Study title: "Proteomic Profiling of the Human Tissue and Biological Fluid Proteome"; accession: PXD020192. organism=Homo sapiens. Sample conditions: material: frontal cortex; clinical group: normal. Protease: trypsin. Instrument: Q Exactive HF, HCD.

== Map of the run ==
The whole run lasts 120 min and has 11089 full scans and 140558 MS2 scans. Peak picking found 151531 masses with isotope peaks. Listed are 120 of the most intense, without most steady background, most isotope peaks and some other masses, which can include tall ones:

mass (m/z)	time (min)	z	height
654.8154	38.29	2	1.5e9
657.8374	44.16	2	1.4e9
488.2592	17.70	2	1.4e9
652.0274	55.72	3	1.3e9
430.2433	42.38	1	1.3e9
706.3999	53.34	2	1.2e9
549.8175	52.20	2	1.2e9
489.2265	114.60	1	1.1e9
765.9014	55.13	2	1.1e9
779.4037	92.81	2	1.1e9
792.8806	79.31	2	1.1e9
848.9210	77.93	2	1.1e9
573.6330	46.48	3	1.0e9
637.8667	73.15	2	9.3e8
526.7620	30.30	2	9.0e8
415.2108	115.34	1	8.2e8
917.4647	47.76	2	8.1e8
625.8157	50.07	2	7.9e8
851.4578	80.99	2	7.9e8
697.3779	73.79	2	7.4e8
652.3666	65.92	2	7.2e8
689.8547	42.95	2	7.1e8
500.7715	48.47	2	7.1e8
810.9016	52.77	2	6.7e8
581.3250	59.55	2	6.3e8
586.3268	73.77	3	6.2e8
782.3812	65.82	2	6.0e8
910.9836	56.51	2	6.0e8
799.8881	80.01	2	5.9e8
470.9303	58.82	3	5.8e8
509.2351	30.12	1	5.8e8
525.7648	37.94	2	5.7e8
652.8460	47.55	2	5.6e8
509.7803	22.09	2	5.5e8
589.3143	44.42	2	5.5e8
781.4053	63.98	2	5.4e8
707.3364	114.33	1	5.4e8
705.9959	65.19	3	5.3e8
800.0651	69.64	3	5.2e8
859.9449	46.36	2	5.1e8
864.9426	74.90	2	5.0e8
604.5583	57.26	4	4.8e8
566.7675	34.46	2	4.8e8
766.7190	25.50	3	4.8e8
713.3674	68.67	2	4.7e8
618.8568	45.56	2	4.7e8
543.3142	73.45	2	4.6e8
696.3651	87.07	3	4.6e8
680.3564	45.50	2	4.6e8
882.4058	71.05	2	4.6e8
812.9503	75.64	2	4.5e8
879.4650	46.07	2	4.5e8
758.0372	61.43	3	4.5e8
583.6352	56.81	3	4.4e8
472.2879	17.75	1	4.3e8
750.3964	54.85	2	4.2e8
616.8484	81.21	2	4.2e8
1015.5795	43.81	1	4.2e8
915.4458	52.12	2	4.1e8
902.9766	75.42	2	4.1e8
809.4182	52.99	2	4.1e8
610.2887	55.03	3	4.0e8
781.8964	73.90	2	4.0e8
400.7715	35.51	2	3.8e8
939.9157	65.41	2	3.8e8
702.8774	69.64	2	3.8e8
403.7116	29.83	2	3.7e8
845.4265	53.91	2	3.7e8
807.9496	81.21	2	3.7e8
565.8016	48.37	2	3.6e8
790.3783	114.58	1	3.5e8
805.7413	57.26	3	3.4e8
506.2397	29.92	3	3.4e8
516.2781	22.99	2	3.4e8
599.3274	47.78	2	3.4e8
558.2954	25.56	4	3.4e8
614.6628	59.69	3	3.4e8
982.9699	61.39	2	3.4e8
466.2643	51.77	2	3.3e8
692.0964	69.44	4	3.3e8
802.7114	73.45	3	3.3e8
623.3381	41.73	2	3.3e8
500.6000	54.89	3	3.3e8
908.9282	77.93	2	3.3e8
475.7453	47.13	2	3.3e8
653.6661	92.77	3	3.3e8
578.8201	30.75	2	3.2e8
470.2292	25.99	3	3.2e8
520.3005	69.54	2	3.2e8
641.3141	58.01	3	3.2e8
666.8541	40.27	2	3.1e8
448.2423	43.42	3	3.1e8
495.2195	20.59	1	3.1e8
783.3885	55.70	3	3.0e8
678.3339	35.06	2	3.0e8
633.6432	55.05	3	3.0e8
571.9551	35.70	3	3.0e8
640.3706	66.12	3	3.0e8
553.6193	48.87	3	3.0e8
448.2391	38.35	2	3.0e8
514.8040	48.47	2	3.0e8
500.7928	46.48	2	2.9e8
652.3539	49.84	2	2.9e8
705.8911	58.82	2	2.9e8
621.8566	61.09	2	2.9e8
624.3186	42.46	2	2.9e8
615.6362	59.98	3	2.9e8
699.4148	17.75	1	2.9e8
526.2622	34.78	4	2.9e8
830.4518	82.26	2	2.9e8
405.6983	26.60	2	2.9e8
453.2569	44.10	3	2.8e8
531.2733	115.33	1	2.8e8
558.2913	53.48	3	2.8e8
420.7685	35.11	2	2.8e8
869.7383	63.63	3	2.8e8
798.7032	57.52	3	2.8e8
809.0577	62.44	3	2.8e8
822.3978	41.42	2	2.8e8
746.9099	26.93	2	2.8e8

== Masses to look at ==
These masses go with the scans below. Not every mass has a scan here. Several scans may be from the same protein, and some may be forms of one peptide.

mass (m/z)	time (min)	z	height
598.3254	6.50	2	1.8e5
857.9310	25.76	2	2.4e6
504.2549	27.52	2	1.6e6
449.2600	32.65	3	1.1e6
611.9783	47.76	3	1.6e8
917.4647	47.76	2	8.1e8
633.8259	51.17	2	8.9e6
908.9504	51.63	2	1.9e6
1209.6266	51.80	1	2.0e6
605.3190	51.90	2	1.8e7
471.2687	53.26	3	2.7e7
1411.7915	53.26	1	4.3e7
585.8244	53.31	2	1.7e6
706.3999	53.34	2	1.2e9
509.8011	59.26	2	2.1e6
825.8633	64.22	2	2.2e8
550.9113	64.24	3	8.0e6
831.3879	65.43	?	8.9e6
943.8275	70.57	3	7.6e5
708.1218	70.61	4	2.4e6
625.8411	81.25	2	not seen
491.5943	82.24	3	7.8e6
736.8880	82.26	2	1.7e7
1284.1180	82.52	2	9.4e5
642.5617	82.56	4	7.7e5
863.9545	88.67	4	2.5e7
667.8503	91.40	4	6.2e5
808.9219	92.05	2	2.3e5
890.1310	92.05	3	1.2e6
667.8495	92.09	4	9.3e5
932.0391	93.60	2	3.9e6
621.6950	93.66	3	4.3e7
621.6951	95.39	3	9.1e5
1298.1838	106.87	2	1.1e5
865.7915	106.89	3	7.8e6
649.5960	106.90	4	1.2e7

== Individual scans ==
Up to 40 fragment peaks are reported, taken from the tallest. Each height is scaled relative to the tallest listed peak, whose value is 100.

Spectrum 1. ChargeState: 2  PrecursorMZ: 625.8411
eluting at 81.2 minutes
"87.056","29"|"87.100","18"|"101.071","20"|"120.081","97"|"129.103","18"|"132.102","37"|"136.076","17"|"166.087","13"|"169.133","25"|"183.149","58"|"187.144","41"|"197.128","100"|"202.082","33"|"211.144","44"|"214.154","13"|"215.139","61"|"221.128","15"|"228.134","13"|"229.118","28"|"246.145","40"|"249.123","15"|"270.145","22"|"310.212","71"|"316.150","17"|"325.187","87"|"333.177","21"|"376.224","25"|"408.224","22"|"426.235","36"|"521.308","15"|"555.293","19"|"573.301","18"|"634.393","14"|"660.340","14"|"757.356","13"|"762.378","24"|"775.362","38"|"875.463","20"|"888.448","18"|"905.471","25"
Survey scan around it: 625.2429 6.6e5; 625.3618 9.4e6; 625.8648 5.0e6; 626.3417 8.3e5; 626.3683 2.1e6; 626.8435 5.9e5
Top hit: (+57.02)-AKIDNYIPIF (prob. 0.15); else AK(+57.02)IDNYIPIF (prob. 0.10); else anything else (prob. 0.75)
Too few site-determining ions to place the modification firmly.
Fragment assignments for the first candidate: 87.056 immonium N | 101.071 a1 | 120.081 immonium F | 136.076 immonium Y | 166.087 y1 | 376.224 y3 | 762.378 b6 | 875.463 b7

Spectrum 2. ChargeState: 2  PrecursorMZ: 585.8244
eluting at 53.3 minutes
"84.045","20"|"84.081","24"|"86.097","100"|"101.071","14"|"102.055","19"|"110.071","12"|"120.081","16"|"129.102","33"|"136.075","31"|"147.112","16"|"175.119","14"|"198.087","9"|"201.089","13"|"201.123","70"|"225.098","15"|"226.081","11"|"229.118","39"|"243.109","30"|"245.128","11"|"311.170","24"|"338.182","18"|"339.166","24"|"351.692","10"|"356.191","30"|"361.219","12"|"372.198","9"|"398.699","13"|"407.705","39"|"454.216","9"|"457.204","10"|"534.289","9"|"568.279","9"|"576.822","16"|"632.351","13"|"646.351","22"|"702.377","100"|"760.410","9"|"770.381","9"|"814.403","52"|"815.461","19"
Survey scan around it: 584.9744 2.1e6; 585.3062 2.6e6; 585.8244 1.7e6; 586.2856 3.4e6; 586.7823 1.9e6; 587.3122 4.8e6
Top hit: QNIIPASTGAAK (prob. 0.85); else anything else (prob. 0.15)
Fragment assignments: 84.045 immonium Q-NH3 | 84.081 immonium K-NH3 | 86.097 immonium L/I | 101.071 a1 | 129.102 y1-H2O | 147.112 y1 | 201.123 y2-NH3 | 225.098 b2-H2O | 226.081 b2-NH3 | 243.109 b2 | 338.182 b3-H2O | 339.166 b3-NH3 | 351.692 y8^2 | 356.191 b3 | 534.289 y6 | 576.822 precursor-H2O^2 | 702.377 y8 | 815.461 y9

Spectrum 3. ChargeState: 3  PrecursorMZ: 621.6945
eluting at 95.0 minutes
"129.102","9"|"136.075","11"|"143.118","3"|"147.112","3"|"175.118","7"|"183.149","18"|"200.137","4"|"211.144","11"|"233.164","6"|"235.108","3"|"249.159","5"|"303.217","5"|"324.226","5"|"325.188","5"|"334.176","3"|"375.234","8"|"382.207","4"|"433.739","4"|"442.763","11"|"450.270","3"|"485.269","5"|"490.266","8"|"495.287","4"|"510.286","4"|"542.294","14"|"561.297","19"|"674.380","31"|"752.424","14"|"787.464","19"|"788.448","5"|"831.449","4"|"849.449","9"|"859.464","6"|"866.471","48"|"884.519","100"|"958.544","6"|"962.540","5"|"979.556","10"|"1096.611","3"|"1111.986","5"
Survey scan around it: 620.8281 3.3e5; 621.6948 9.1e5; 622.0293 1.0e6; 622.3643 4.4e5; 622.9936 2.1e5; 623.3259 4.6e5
Top hit: KEGGLGPLNIPLLADVTR (prob. 0.99)
Fragment assignments: 175.118 y1 | 183.149 internal PL-CO | 211.144 internal PL | 324.226 internal IPL | 325.188 internal PLN | 375.234 y3 | 382.207 internal GPLN | 433.739 b9^2 | 442.763 y8^2 | 485.269 b5 | 490.266 y4 | 542.294 b6 | 561.297 y5 | 674.380 y6 | 752.424 b8 | 787.464 y7 | 849.449 b9-NH3 | 866.471 b9 | 884.519 y8 | 979.556 b10

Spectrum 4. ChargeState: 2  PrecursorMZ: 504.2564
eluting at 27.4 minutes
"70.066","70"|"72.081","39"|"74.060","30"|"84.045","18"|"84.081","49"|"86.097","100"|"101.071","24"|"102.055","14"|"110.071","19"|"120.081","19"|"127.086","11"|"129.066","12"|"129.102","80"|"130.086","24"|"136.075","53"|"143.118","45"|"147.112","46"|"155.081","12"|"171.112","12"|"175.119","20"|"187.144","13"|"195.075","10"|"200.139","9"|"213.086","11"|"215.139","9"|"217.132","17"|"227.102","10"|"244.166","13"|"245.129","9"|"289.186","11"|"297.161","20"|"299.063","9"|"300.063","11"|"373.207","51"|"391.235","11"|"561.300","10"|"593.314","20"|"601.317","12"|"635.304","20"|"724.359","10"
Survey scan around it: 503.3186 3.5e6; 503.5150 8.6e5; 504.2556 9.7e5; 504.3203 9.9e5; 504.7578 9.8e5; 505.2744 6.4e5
Top hit: YDKIDPEK (prob. 0.35); else anything else (prob. 0.65)
Fragment assignments: 70.066 immonium P | 84.045 immonium E-H2O | 84.081 immonium K-NH3 | 86.097 immonium L/I | 102.055 immonium E | 129.102 y1-H2O | 130.086 y1-NH3 | 136.075 immonium Y | 147.112 y1 | 373.207 y3 | 601.317 y5 | 635.304 b5

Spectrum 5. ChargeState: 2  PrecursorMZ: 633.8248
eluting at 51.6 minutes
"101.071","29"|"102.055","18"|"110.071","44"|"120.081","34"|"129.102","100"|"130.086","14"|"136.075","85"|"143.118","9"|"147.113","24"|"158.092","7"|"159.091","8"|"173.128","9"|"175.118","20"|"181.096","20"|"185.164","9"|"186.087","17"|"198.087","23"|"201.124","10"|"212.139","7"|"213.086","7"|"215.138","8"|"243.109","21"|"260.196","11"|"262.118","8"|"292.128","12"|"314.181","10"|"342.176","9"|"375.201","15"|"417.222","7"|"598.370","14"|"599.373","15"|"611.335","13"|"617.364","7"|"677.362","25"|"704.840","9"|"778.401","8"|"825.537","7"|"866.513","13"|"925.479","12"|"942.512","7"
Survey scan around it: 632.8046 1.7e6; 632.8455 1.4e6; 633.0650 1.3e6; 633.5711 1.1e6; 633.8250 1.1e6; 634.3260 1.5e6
Top hit: (+57.02)-AGGVFTPGAAFSK (prob. 0.70); else anything else (prob. 0.30)
Fragment assignments: 101.071 a1 | 120.081 immonium F | 129.102 y1-H2O | 130.086 y1-NH3 | 147.113 y1 | 158.092 a2 | 186.087 b2 | 243.109 b3 | 314.181 a4 | 342.176 b4 | 677.362 y7 | 778.401 y8 | 925.479 y9

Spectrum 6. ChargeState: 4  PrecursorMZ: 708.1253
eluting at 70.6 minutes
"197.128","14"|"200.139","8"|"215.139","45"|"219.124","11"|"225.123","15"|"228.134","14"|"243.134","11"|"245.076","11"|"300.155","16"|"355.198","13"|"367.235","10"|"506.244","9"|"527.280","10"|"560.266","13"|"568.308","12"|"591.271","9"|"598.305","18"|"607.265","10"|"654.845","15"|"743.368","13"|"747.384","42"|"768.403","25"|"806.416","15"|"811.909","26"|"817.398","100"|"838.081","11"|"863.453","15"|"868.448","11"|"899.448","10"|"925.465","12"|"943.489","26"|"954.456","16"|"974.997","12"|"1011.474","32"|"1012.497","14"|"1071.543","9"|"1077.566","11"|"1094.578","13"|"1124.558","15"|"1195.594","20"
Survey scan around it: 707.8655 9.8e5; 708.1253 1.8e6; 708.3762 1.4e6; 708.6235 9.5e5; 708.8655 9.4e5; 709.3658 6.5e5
Top hit: ELGLNPEKVNIEGGAIALGHPLGASGC(+57.02)R (prob. 0.99)
Fragment assignments: 200.139 internal LN-CO | 215.139 a2 | 225.123 b2-H2O | 228.134 internal LN | 243.134 b2 | 300.155 b3 | 355.198 internal PEK | 506.244 y10^2 | 527.280 b5 | 568.308 internal PEKVN | 598.305 y12^2 | 607.265 y6 | 654.845 y13^2 | 747.384 y16^2 | 768.403 y23^3 | 806.416 y24^3 | 811.909 y17^2 | 817.398 y8 | 863.453 b8-H2O | 868.448 y18^2 | 925.465 y19^2 | 954.456 y9 | 974.997 y20^2 | 1011.474 y10 | 1077.566 b10-NH3 | 1094.578 b10 | 1124.558 y11 | 1195.594 y12

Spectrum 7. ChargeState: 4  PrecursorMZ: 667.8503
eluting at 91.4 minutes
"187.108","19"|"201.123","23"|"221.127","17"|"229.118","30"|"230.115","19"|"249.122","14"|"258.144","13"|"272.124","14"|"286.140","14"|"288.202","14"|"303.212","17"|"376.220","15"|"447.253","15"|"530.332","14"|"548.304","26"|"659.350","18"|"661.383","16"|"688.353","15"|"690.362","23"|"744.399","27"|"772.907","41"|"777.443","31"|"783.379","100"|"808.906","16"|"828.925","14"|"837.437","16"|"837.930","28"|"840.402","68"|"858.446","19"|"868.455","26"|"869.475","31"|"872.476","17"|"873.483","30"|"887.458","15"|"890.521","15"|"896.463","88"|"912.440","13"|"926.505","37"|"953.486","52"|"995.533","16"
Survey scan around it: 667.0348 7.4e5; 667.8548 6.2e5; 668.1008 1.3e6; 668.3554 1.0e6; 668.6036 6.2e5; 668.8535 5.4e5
Top hit: (+57.02)-VIHDNFGIVEGLM(+15.99)TTVHAITATQK (prob. 0.20); else VIHDNFGIVEGLM(+15.99)TTVH(+57.02)AITATQK (prob. 0.15); else anything else (prob. 0.65)
Too few site-determining ions to place the modification firmly.
Fragment assignments for the first candidate: 201.123 internal TV | 229.118 internal VE | 230.115 internal TQ | 258.144 y2-NH3 | 286.140 internal VEG | 376.220 y3 | 447.253 y4 | 548.304 y5 | 659.350 y12^2 | 661.383 y6 | 744.399 y14^2 | 783.379 b6 | 808.906 y15^2 | 840.402 b7 | 858.446 y16^2 | 869.475 y8 | 953.486 b8

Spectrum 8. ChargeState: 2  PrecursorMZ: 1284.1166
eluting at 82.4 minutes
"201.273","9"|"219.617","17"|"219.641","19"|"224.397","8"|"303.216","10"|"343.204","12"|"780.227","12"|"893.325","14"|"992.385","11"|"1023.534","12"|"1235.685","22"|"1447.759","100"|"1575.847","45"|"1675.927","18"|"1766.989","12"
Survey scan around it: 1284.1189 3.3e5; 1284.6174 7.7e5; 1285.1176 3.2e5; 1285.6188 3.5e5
Top hit: C(+57.02)EDC(+57.02)QSLVKPDIVFFGESLPAR (prob. 0.90)
Fragment assignments: 343.204 y3 | 780.227 b6 | 893.325 b7 | 992.385 b8 | 1023.534 y9 | 1235.685 y11 | 1447.759 y13 | 1575.847 y14

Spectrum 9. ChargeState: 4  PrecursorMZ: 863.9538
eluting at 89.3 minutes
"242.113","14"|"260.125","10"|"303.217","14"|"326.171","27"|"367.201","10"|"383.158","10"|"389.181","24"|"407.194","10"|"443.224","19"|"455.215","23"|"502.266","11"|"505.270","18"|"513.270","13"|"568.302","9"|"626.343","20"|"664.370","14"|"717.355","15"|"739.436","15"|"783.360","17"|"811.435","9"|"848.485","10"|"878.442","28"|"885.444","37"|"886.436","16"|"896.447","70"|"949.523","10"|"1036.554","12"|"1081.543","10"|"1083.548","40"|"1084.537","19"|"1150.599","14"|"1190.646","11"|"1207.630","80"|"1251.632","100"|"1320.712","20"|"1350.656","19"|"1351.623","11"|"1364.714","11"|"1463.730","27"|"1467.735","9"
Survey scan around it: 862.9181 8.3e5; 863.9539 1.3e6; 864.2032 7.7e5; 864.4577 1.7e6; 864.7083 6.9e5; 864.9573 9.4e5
Top hit: HGLSSVDSLPLDELPSTVQLLPAPTPAPDSTAAR (prob. 0.90)
Fragment assignments: 242.113 internal STA-H2O | 260.125 internal STA | 326.171 internal PLD | 443.224 y9^2 | 455.215 internal PLDE | 505.270 y5 | 513.270 internal PSTVQ | 717.355 y7 | 783.360 b8 | 878.442 b9-H2O | 885.444 y9 | 896.447 b9 | 1083.548 y11 | 1251.632 y13 | 1350.656 b13 | 1364.714 y14 | 1463.730 b14

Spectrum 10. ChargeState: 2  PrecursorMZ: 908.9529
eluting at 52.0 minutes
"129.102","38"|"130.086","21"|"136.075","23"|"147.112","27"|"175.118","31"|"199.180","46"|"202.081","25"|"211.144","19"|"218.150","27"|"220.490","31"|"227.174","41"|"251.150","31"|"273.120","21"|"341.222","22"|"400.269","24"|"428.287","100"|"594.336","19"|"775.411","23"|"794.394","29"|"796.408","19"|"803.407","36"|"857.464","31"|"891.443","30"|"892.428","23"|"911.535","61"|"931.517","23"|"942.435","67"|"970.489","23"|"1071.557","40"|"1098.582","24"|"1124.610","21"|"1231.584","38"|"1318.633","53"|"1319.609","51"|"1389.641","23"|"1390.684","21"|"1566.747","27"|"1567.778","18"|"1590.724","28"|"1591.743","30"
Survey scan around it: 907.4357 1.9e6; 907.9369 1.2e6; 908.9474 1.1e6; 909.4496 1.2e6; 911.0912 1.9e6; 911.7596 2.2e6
Top hit: IISNASC(+57.02)TTN(-17.03)C(+57.02)LAPLAK (prob. 0.70); else anything else (prob. 0.30)
Fragment assignments: 129.102 y1-H2O | 130.086 y1-NH3 | 147.112 y1 | 199.180 a2 | 218.150 y2 | 227.174 b2 | 273.120 internal SNA | 428.287 y4 | 970.489 y9 | 1071.557 y10 | 1231.584 y11 | 1318.633 y12 | 1389.641 b13 | 1590.724 y15

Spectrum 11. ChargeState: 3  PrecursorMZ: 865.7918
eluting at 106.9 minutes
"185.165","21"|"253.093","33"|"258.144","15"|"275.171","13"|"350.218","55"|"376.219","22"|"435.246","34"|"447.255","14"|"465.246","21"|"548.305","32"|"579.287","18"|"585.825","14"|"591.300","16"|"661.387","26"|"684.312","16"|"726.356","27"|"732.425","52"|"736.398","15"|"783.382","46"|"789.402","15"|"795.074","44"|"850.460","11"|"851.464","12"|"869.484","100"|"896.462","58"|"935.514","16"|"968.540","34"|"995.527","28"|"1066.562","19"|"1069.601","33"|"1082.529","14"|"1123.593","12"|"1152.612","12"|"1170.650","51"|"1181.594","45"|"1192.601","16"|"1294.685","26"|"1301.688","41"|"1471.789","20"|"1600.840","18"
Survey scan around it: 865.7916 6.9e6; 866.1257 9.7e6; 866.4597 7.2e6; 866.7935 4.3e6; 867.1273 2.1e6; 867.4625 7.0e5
Top hit: VIHDNFGIVEGLMTTVHAITATQK (prob. 0.99)
Fragment assignments: 185.165 a2 | 253.093 internal HD | 258.144 y2-NH3 | 275.171 y2 | 350.218 b3 | 376.219 y3 | 435.246 y8^2 | 447.255 y4 | 465.246 b4 | 548.305 y5 | 579.287 b5 | 585.825 y11^2 | 591.300 b11^2 | 661.387 y6 | 726.356 b6 | 732.425 y7 | 736.398 y14^2 | 783.382 b7 | 795.074 y22^3 | 850.460 y16^2 | 851.464 y8-H2O | 869.484 y8 | 896.462 b8 | 935.514 y18^2 | 995.527 b9 | 1069.601 y10 | 1170.650 y11 | 1181.594 b11 | 1294.685 b12 | 1301.688 y12 | 1471.789 y14 | 1600.840 y15

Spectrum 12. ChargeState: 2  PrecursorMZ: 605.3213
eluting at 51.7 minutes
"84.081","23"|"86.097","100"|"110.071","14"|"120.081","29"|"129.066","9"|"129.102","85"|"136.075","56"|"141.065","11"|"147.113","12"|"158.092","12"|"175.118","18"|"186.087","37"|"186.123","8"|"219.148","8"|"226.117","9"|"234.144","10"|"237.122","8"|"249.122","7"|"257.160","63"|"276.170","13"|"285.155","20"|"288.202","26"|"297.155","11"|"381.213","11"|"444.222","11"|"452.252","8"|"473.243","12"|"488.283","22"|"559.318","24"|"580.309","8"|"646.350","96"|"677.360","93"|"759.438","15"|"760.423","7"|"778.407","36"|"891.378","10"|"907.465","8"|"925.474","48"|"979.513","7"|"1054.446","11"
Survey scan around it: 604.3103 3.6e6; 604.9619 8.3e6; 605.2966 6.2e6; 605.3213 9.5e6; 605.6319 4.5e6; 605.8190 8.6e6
Top hit: AGGVFTPGAAFSK (prob. 0.90)
Fragment assignments: 84.081 immonium K-NH3 | 120.081 immonium F | 129.066 b2 | 129.102 y1-H2O | 147.113 y1 | 158.092 a3 | 186.087 b3 | 226.117 internal PGA | 234.144 y2 | 257.160 a4 | 285.155 b4 | 297.155 internal PGAA | 381.213 y3 | 444.222 internal PGAAF | 452.252 y4 | 580.309 y6 | 677.360 y7 | 778.407 y8 | 907.465 y9-H2O | 925.474 y9

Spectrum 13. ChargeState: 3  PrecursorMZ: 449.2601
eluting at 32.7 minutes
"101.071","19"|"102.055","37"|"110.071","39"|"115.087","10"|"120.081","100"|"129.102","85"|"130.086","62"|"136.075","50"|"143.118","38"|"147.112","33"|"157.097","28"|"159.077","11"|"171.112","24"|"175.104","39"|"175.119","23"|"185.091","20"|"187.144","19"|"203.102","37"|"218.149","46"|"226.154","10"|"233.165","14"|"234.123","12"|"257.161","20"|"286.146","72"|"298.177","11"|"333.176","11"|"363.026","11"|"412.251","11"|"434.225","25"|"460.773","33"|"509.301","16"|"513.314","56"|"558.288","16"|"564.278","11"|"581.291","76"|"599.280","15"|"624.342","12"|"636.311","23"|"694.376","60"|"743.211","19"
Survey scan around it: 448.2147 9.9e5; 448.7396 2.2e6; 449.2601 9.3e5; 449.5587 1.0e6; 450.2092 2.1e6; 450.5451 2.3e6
Top hit: GLASPPPGGALRPR (prob. 0.90)
Fragment assignments: 143.118 a2 | 171.112 b2 | 175.119 y1 | 412.251 y8^2 | 460.773 y9^2 | 509.301 y10^2

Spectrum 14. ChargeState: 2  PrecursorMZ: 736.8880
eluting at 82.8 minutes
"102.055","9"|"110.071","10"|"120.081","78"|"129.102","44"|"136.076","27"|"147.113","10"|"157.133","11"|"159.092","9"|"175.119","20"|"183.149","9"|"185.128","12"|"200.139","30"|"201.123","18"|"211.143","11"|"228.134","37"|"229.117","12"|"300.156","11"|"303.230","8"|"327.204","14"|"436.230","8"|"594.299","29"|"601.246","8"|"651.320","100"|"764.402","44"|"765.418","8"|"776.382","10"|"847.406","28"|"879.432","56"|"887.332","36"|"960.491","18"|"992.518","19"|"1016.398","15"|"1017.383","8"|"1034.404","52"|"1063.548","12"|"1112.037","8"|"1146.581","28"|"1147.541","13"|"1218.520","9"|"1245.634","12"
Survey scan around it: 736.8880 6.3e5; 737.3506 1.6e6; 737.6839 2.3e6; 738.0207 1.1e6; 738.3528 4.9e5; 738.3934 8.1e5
Top hit: NIVWIAEC(+57.02)IAQR (prob. 0.99)
Fragment assignments: 102.055 immonium E | 159.092 immonium W | 175.119 y1 | 200.139 a2 | 228.134 b2 | 327.204 b3 | 776.382 y6 | 847.406 y7 | 960.491 y8 | 1146.581 y9 | 1245.634 y10

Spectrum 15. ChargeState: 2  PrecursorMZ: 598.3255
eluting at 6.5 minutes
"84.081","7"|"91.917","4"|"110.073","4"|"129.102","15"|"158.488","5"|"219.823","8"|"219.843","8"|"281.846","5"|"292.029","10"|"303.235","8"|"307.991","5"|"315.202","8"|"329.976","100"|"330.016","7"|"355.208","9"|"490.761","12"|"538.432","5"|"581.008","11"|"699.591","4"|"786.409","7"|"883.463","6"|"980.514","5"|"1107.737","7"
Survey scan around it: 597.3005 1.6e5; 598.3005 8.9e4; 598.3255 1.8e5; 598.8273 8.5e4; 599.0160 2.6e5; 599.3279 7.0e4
Top hit: KSPPPAKDEAR (prob. 0.90)
Fragment assignments: 84.081 immonium K-NH3 | 490.761 y9^2 | 786.409 y7 | 883.463 y8 | 980.514 y9

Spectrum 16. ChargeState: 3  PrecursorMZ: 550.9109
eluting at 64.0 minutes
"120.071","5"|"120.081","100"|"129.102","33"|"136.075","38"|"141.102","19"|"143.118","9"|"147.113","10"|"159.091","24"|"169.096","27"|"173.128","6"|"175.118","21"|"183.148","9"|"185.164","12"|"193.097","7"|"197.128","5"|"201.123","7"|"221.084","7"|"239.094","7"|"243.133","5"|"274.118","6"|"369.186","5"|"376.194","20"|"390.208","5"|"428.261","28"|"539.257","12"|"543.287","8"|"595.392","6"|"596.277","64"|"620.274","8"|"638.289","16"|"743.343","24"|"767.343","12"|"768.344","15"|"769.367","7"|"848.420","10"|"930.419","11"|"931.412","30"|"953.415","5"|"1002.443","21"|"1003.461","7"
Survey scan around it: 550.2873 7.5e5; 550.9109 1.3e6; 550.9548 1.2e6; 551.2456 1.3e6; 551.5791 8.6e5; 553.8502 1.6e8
Top hit: ISWYDNEFGYSNR (prob. 0.99)
Fragment assignments: 120.081 immonium F | 136.075 immonium Y | 159.091 immonium W | 173.128 a2 | 175.118 y1 | 201.123 b2 | 274.118 internal SW | 376.194 y3 | 539.257 y4 | 596.277 y5 | 743.343 y6

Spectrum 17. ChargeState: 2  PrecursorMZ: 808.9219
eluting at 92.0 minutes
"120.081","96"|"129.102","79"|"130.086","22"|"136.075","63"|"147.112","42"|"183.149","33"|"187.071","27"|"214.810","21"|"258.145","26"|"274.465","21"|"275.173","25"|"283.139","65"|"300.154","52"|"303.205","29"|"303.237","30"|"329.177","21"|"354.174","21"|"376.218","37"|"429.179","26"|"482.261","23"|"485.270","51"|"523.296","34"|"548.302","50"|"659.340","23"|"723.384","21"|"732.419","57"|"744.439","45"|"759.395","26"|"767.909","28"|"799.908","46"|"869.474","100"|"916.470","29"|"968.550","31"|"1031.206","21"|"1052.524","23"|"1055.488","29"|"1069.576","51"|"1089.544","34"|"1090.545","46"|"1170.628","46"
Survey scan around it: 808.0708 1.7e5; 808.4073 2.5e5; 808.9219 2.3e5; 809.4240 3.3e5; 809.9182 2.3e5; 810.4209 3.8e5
Against scan 11, the neutral mass is about 978.52 Da lighter. Shared peaks include scan 11's y2, y3, y5, y7, y8 and y11.
Top hit: EGLM(+15.99)TTVHAITATQK (prob. 0.99)
Fragment assignments: 129.102 y1-H2O | 130.086 y1-NH3 | 147.112 y1 | 187.071 b2 | 258.145 y2-NH3 | 275.173 y2 | 300.154 b3 | 376.218 y3 | 429.179 b4-H2O | 548.302 y5 | 659.340 y12^2 | 732.419 y7 | 799.908 precursor-H2O^2 | 869.474 y8 | 968.550 y9 | 1170.628 y11

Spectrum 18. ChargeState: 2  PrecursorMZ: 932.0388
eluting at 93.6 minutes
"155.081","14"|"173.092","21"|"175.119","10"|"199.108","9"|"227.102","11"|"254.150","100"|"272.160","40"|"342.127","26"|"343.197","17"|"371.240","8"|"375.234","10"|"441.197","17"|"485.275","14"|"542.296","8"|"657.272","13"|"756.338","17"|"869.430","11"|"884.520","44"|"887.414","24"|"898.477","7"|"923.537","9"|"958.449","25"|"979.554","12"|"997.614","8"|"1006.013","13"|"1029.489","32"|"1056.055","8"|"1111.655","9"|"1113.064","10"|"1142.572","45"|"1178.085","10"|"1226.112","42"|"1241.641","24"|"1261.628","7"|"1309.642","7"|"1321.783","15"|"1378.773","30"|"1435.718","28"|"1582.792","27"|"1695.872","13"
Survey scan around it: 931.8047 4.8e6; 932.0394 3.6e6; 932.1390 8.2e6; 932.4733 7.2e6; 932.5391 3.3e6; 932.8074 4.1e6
Same neutral mass as scan 3, in a different charge state. The peaks in common include that scan's b5, b6, b10, y1, y3 and y8.
Top hit: KEGGLGPLNIPLLADVTR (prob. 0.90)
Fragment assignments: 175.119 y1 | 375.234 y3 | 485.275 b5 | 542.296 b6 | 884.520 y8 | 923.537 precursor-NH3^2 | 979.554 b10 | 997.614 y9 | 1111.655 y10 | 1321.783 y12

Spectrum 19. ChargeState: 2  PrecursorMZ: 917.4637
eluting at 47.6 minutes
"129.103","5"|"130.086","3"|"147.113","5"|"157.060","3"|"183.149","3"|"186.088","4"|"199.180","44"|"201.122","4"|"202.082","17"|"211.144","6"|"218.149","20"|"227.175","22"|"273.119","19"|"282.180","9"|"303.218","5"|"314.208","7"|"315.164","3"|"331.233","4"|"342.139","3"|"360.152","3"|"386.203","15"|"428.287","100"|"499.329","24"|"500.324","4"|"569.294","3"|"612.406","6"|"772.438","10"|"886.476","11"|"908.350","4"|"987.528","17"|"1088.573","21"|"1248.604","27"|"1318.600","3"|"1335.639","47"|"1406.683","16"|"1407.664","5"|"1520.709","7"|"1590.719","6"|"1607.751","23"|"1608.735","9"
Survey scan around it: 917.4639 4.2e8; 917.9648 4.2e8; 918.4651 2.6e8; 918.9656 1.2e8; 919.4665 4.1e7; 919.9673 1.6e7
Top hit: IISNASC(+57.02)TTNC(+57.02)LAPLAK (prob. 0.99)
Fragment assignments: 129.103 y1-H2O | 130.086 y1-NH3 | 147.113 y1 | 183.149 internal PL-CO | 186.088 internal NA | 199.180 a2 | 201.122 y2-NH3 | 202.082 internal SN | 211.144 internal PL | 218.149 y2 | 227.175 b2 | 273.119 internal SNA | 282.180 internal LAP | 314.208 b3 | 315.164 internal ISN | 331.233 y3 | 360.152 internal SNAS | 386.203 internal ISNA | 428.287 y4 | 569.294 b6-NH3 | 612.406 y6 | 772.438 y7 | 886.476 y8 | 987.528 y9 | 1088.573 y10 | 1248.604 y11 | 1335.639 y12 | 1406.683 y13 | 1520.709 y14 | 1590.719 y15-NH3 | 1607.751 y15

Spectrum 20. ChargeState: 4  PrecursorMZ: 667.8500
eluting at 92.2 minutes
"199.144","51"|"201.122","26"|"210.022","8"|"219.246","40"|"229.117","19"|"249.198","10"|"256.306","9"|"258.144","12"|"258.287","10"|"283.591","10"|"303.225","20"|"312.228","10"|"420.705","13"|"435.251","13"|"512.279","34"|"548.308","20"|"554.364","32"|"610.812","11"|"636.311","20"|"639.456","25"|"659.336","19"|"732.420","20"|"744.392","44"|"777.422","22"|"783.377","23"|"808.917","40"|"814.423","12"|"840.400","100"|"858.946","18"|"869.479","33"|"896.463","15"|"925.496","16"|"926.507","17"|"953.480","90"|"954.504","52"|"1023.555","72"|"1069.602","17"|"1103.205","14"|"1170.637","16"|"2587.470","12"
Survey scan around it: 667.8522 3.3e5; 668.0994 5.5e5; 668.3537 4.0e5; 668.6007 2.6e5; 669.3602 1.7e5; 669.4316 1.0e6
Compared with scan 11, this peptide measures about 73.02 Da heavier. Shared peaks include that scan's y5, y7, y8, y8^2, y10 and y11.
Top hit: (+57.02)-VIHDNFGIVEGLM(+15.99)TTVHAITATQK (prob. 0.55); else VIH(+57.02)DNFGIVEGLM(+15.99)TTVHAITATQK (prob. 0.15); else anything else (prob. 0.30)
Too few site-determining ions to place the modification firmly.
Fragment assignments for the first candidate: 201.122 internal TV | 229.117 internal VE | 258.144 y2-NH3 | 420.705 b7^2 | 435.251 y8^2 | 548.308 y5 | 610.812 b11-H2O^2 | 636.311 b5 | 659.336 y12^2 | 732.420 y7 | 744.392 y14^2 | 783.377 b6 | 808.917 y15^2 | 840.400 b7 | 869.479 y8 | 953.480 b8 | 1069.602 y10 | 1170.637 y11

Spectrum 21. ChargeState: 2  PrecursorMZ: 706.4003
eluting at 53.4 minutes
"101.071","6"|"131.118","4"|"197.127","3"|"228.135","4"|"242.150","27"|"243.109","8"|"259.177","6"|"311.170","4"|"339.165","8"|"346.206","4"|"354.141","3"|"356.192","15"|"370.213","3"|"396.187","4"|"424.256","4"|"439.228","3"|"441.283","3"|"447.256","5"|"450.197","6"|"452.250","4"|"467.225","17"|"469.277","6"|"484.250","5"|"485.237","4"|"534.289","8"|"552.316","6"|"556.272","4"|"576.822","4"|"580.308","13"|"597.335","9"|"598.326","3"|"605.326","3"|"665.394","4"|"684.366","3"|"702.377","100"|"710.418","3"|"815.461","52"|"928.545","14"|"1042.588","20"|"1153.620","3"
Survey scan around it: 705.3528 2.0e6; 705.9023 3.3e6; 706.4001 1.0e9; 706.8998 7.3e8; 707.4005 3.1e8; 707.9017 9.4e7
Against scan 2, the neutral mass is about 241.15 Da heavier. Recurring here: that scan's y6, y8 and y9. Shifted by that mass: that scan's b2 to 484.250 (b5 here), b3 to 597.335 (b6 here).
Top hit: GALQNIIPASTGAAK (prob. 0.99)
Fragment assignments: 101.071 a2 | 228.135 internal NI | 242.150 b3 | 243.109 internal QN | 346.206 y4 | 356.192 internal LQN | 447.256 y5 | 467.225 b5-NH3 | 469.277 internal LQNI | 484.250 b5 | 485.237 internal PASTGA | 534.289 y6 | 576.822 y12-H2O^2 | 580.308 b6-NH3 | 597.335 b6 | 605.326 y7 | 684.366 y8-H2O | 702.377 y8 | 710.418 b7 | 815.461 y9 | 928.545 y10 | 1042.588 y11 | 1153.620 y12-NH3

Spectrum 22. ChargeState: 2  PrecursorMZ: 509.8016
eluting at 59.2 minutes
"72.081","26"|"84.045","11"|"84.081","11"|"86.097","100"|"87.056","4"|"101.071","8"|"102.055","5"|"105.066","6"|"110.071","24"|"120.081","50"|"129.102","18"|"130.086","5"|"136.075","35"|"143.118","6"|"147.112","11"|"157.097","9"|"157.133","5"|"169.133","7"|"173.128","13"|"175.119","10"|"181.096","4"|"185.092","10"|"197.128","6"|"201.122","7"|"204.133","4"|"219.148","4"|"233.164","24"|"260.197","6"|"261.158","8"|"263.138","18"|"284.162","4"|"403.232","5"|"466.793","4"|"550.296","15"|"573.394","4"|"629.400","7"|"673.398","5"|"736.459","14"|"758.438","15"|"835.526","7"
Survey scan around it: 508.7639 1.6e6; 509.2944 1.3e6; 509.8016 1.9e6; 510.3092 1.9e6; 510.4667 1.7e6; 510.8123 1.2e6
Top hit: FLELQQLK (prob. 0.98)
Fragment assignments: 84.045 immonium E-H2O | 84.081 immonium K-NH3 | 86.097 immonium L/I | 101.071 immonium Q | 102.055 immonium E | 120.081 immonium F | 129.102 y1-H2O | 130.086 y1-NH3 | 147.112 y1 | 233.164 a2 | 260.197 y2 | 261.158 b2 | 629.400 y5 | 758.438 y6

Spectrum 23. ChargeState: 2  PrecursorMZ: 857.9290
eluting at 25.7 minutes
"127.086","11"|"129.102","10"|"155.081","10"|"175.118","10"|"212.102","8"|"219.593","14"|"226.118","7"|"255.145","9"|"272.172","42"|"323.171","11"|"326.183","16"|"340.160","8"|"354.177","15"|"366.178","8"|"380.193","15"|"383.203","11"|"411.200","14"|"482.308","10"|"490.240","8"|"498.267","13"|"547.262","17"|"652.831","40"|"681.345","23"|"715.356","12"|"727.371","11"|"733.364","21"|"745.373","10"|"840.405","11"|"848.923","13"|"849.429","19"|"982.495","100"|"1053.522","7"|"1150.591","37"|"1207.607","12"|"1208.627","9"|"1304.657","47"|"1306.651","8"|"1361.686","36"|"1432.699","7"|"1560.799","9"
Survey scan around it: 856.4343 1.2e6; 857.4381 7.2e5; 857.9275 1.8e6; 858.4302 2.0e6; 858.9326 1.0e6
Top hit: GPAGAGPGPAPGTGTAPEPR (prob. 0.99)
Fragment assignments: 127.086 a2 | 155.081 b2 | 175.118 y1 | 212.102 internal GPG | 226.118 b3 | 255.145 y2-NH3 | 272.172 y2 | 323.171 internal PGPA | 326.183 a5 | 354.177 b5 | 383.203 y3-H2O | 411.200 b6 | 490.240 b7-H2O | 498.267 y4 | 547.262 b8-H2O | 652.831 y14^2 | 681.345 y15^2 | 715.356 b10-H2O | 727.371 y7 | 733.364 b10 | 745.373 y17^2 | 848.923 precursor-H2O^2 | 849.429 precursor-NH3^2 | 982.495 y10 | 1053.522 y11 | 1150.591 y12 | 1207.607 y13 | 1304.657 y14 | 1361.686 y15 | 1432.699 y16 | 1560.799 y18

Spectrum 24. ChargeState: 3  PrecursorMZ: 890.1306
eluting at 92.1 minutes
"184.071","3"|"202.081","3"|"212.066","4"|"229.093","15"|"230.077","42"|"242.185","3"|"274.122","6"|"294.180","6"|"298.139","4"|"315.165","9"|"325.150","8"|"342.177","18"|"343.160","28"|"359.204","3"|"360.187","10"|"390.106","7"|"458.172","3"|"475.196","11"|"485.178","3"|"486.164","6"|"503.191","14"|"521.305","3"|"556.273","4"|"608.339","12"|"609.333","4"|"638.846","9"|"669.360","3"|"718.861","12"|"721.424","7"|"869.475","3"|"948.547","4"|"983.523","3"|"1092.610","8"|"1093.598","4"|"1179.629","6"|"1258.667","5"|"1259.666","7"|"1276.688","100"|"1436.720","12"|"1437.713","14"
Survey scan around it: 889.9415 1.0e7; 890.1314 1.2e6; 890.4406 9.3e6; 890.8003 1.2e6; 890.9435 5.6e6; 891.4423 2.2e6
Top hit: not identified

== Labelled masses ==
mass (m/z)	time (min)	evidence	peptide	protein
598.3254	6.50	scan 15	KSPPPAKDEAR	SIRT2
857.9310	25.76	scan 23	GPAGAGPGPAPGTGTAPEPR	DLGAP3
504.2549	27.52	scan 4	YDKIDPEK (only a guess)	NDUFAB1, if the peptide is right
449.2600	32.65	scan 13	GLASPPPGGALRPR	PRRT3
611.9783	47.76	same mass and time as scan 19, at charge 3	IISNASC(+57.02)TTNC(+57.02)LAPLAK	GAPDH
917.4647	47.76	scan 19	IISNASC(+57.02)TTNC(+57.02)LAPLAK	GAPDH
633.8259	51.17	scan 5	(+57.02)-AGGVFTPGAAFSK (uncertain)	SCCPDH, if the peptide is right
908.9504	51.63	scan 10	IISNASC(+57.02)TTN(-17.03)C(+57.02)LAPLAK (uncertain)	GAPDH, if the peptide is right
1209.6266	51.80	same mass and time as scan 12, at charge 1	AGGVFTPGAAFSK	SCCPDH
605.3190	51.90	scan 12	AGGVFTPGAAFSK	SCCPDH
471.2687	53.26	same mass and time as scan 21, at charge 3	GALQNIIPASTGAAK	GAPDH
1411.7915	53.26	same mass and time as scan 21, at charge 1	GALQNIIPASTGAAK	GAPDH
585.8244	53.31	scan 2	QNIIPASTGAAK	GAPDH (or a close relative)
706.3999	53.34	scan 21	GALQNIIPASTGAAK	GAPDH
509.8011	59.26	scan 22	FLELQQLK	DLGAP3
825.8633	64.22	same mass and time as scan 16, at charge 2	ISWYDNEFGYSNR	GAPDH
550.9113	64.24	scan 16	ISWYDNEFGYSNR	GAPDH
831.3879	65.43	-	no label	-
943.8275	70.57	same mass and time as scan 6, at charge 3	ELGLNPEKVNIEGGAIALGHPLGASGC(+57.02)R	ACAT2
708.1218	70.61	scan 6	ELGLNPEKVNIEGGAIALGHPLGASGC(+57.02)R	ACAT2
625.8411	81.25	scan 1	(+57.02)-AKIDNYIPIF (only a guess)	ATP6V0D1, if the peptide is right
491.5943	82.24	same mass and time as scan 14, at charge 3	NIVWIAEC(+57.02)IAQR	ATP6V0D1
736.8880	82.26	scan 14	NIVWIAEC(+57.02)IAQR	ATP6V0D1
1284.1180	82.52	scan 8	C(+57.02)EDC(+57.02)QSLVKPDIVFFGESLPAR	SIRT2
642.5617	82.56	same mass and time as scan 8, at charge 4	C(+57.02)EDC(+57.02)QSLVKPDIVFFGESLPAR	SIRT2
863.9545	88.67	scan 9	HGLSSVDSLPLDELPSTVQLLPAPTPAPDSTAAR	PRRT3
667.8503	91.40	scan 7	(+57.02)-VIHDNFGIVEGLM(+15.99)TTVHAITATQK (only a guess)	GAPDH, if the peptide is right
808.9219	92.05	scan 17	EGLM(+15.99)TTVHAITATQK	GAPDH
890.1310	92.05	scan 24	no label	-
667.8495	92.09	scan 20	(+57.02)-VIHDNFGIVEGLM(+15.99)TTVHAITATQK (uncertain)	GAPDH, if the peptide is right
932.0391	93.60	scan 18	KEGGLGPLNIPLLADVTR	PRDX2
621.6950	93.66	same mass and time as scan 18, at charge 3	KEGGLGPLNIPLLADVTR	PRDX2
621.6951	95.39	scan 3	KEGGLGPLNIPLLADVTR	PRDX2
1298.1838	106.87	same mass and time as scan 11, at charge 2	VIHDNFGIVEGLMTTVHAITATQK	GAPDH
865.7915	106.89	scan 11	VIHDNFGIVEGLMTTVHAITATQK	GAPDH
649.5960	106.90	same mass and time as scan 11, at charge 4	VIHDNFGIVEGLMTTVHAITATQK	GAPDH

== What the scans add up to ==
- Scans 2, 11, 16, 17, 19 and 21: 6 peptides of Glyceraldehyde-3-phosphate dehydrogenase (GAPDH, P04406). These scans cover residues 146-186, 201-215 and 311-323 of its 335 residues. 1 of the peptides could also come from a close relative. Scans 7, 10 and 20 may belong here too.
- Scans 8 and 15: 2 peptides of NAD-dependent protein deacetylase sirtuin-2 (SIRT2, Q8IXJ6). These scans cover residues 221-242 and 371-381 of its 389 residues.
- Scans 9 and 13: 2 peptides of Proline-rich transmembrane protein 3 (PRRT3, Q5FWE3). These scans cover residues 838-851 and 921-954 of its 981 residues.
- Scans 22 and 23: 2 peptides of Disks large-associated protein 3 (DLGAP3, O95886). These scans cover residues 144-163 and 890-897 of its 979 residues.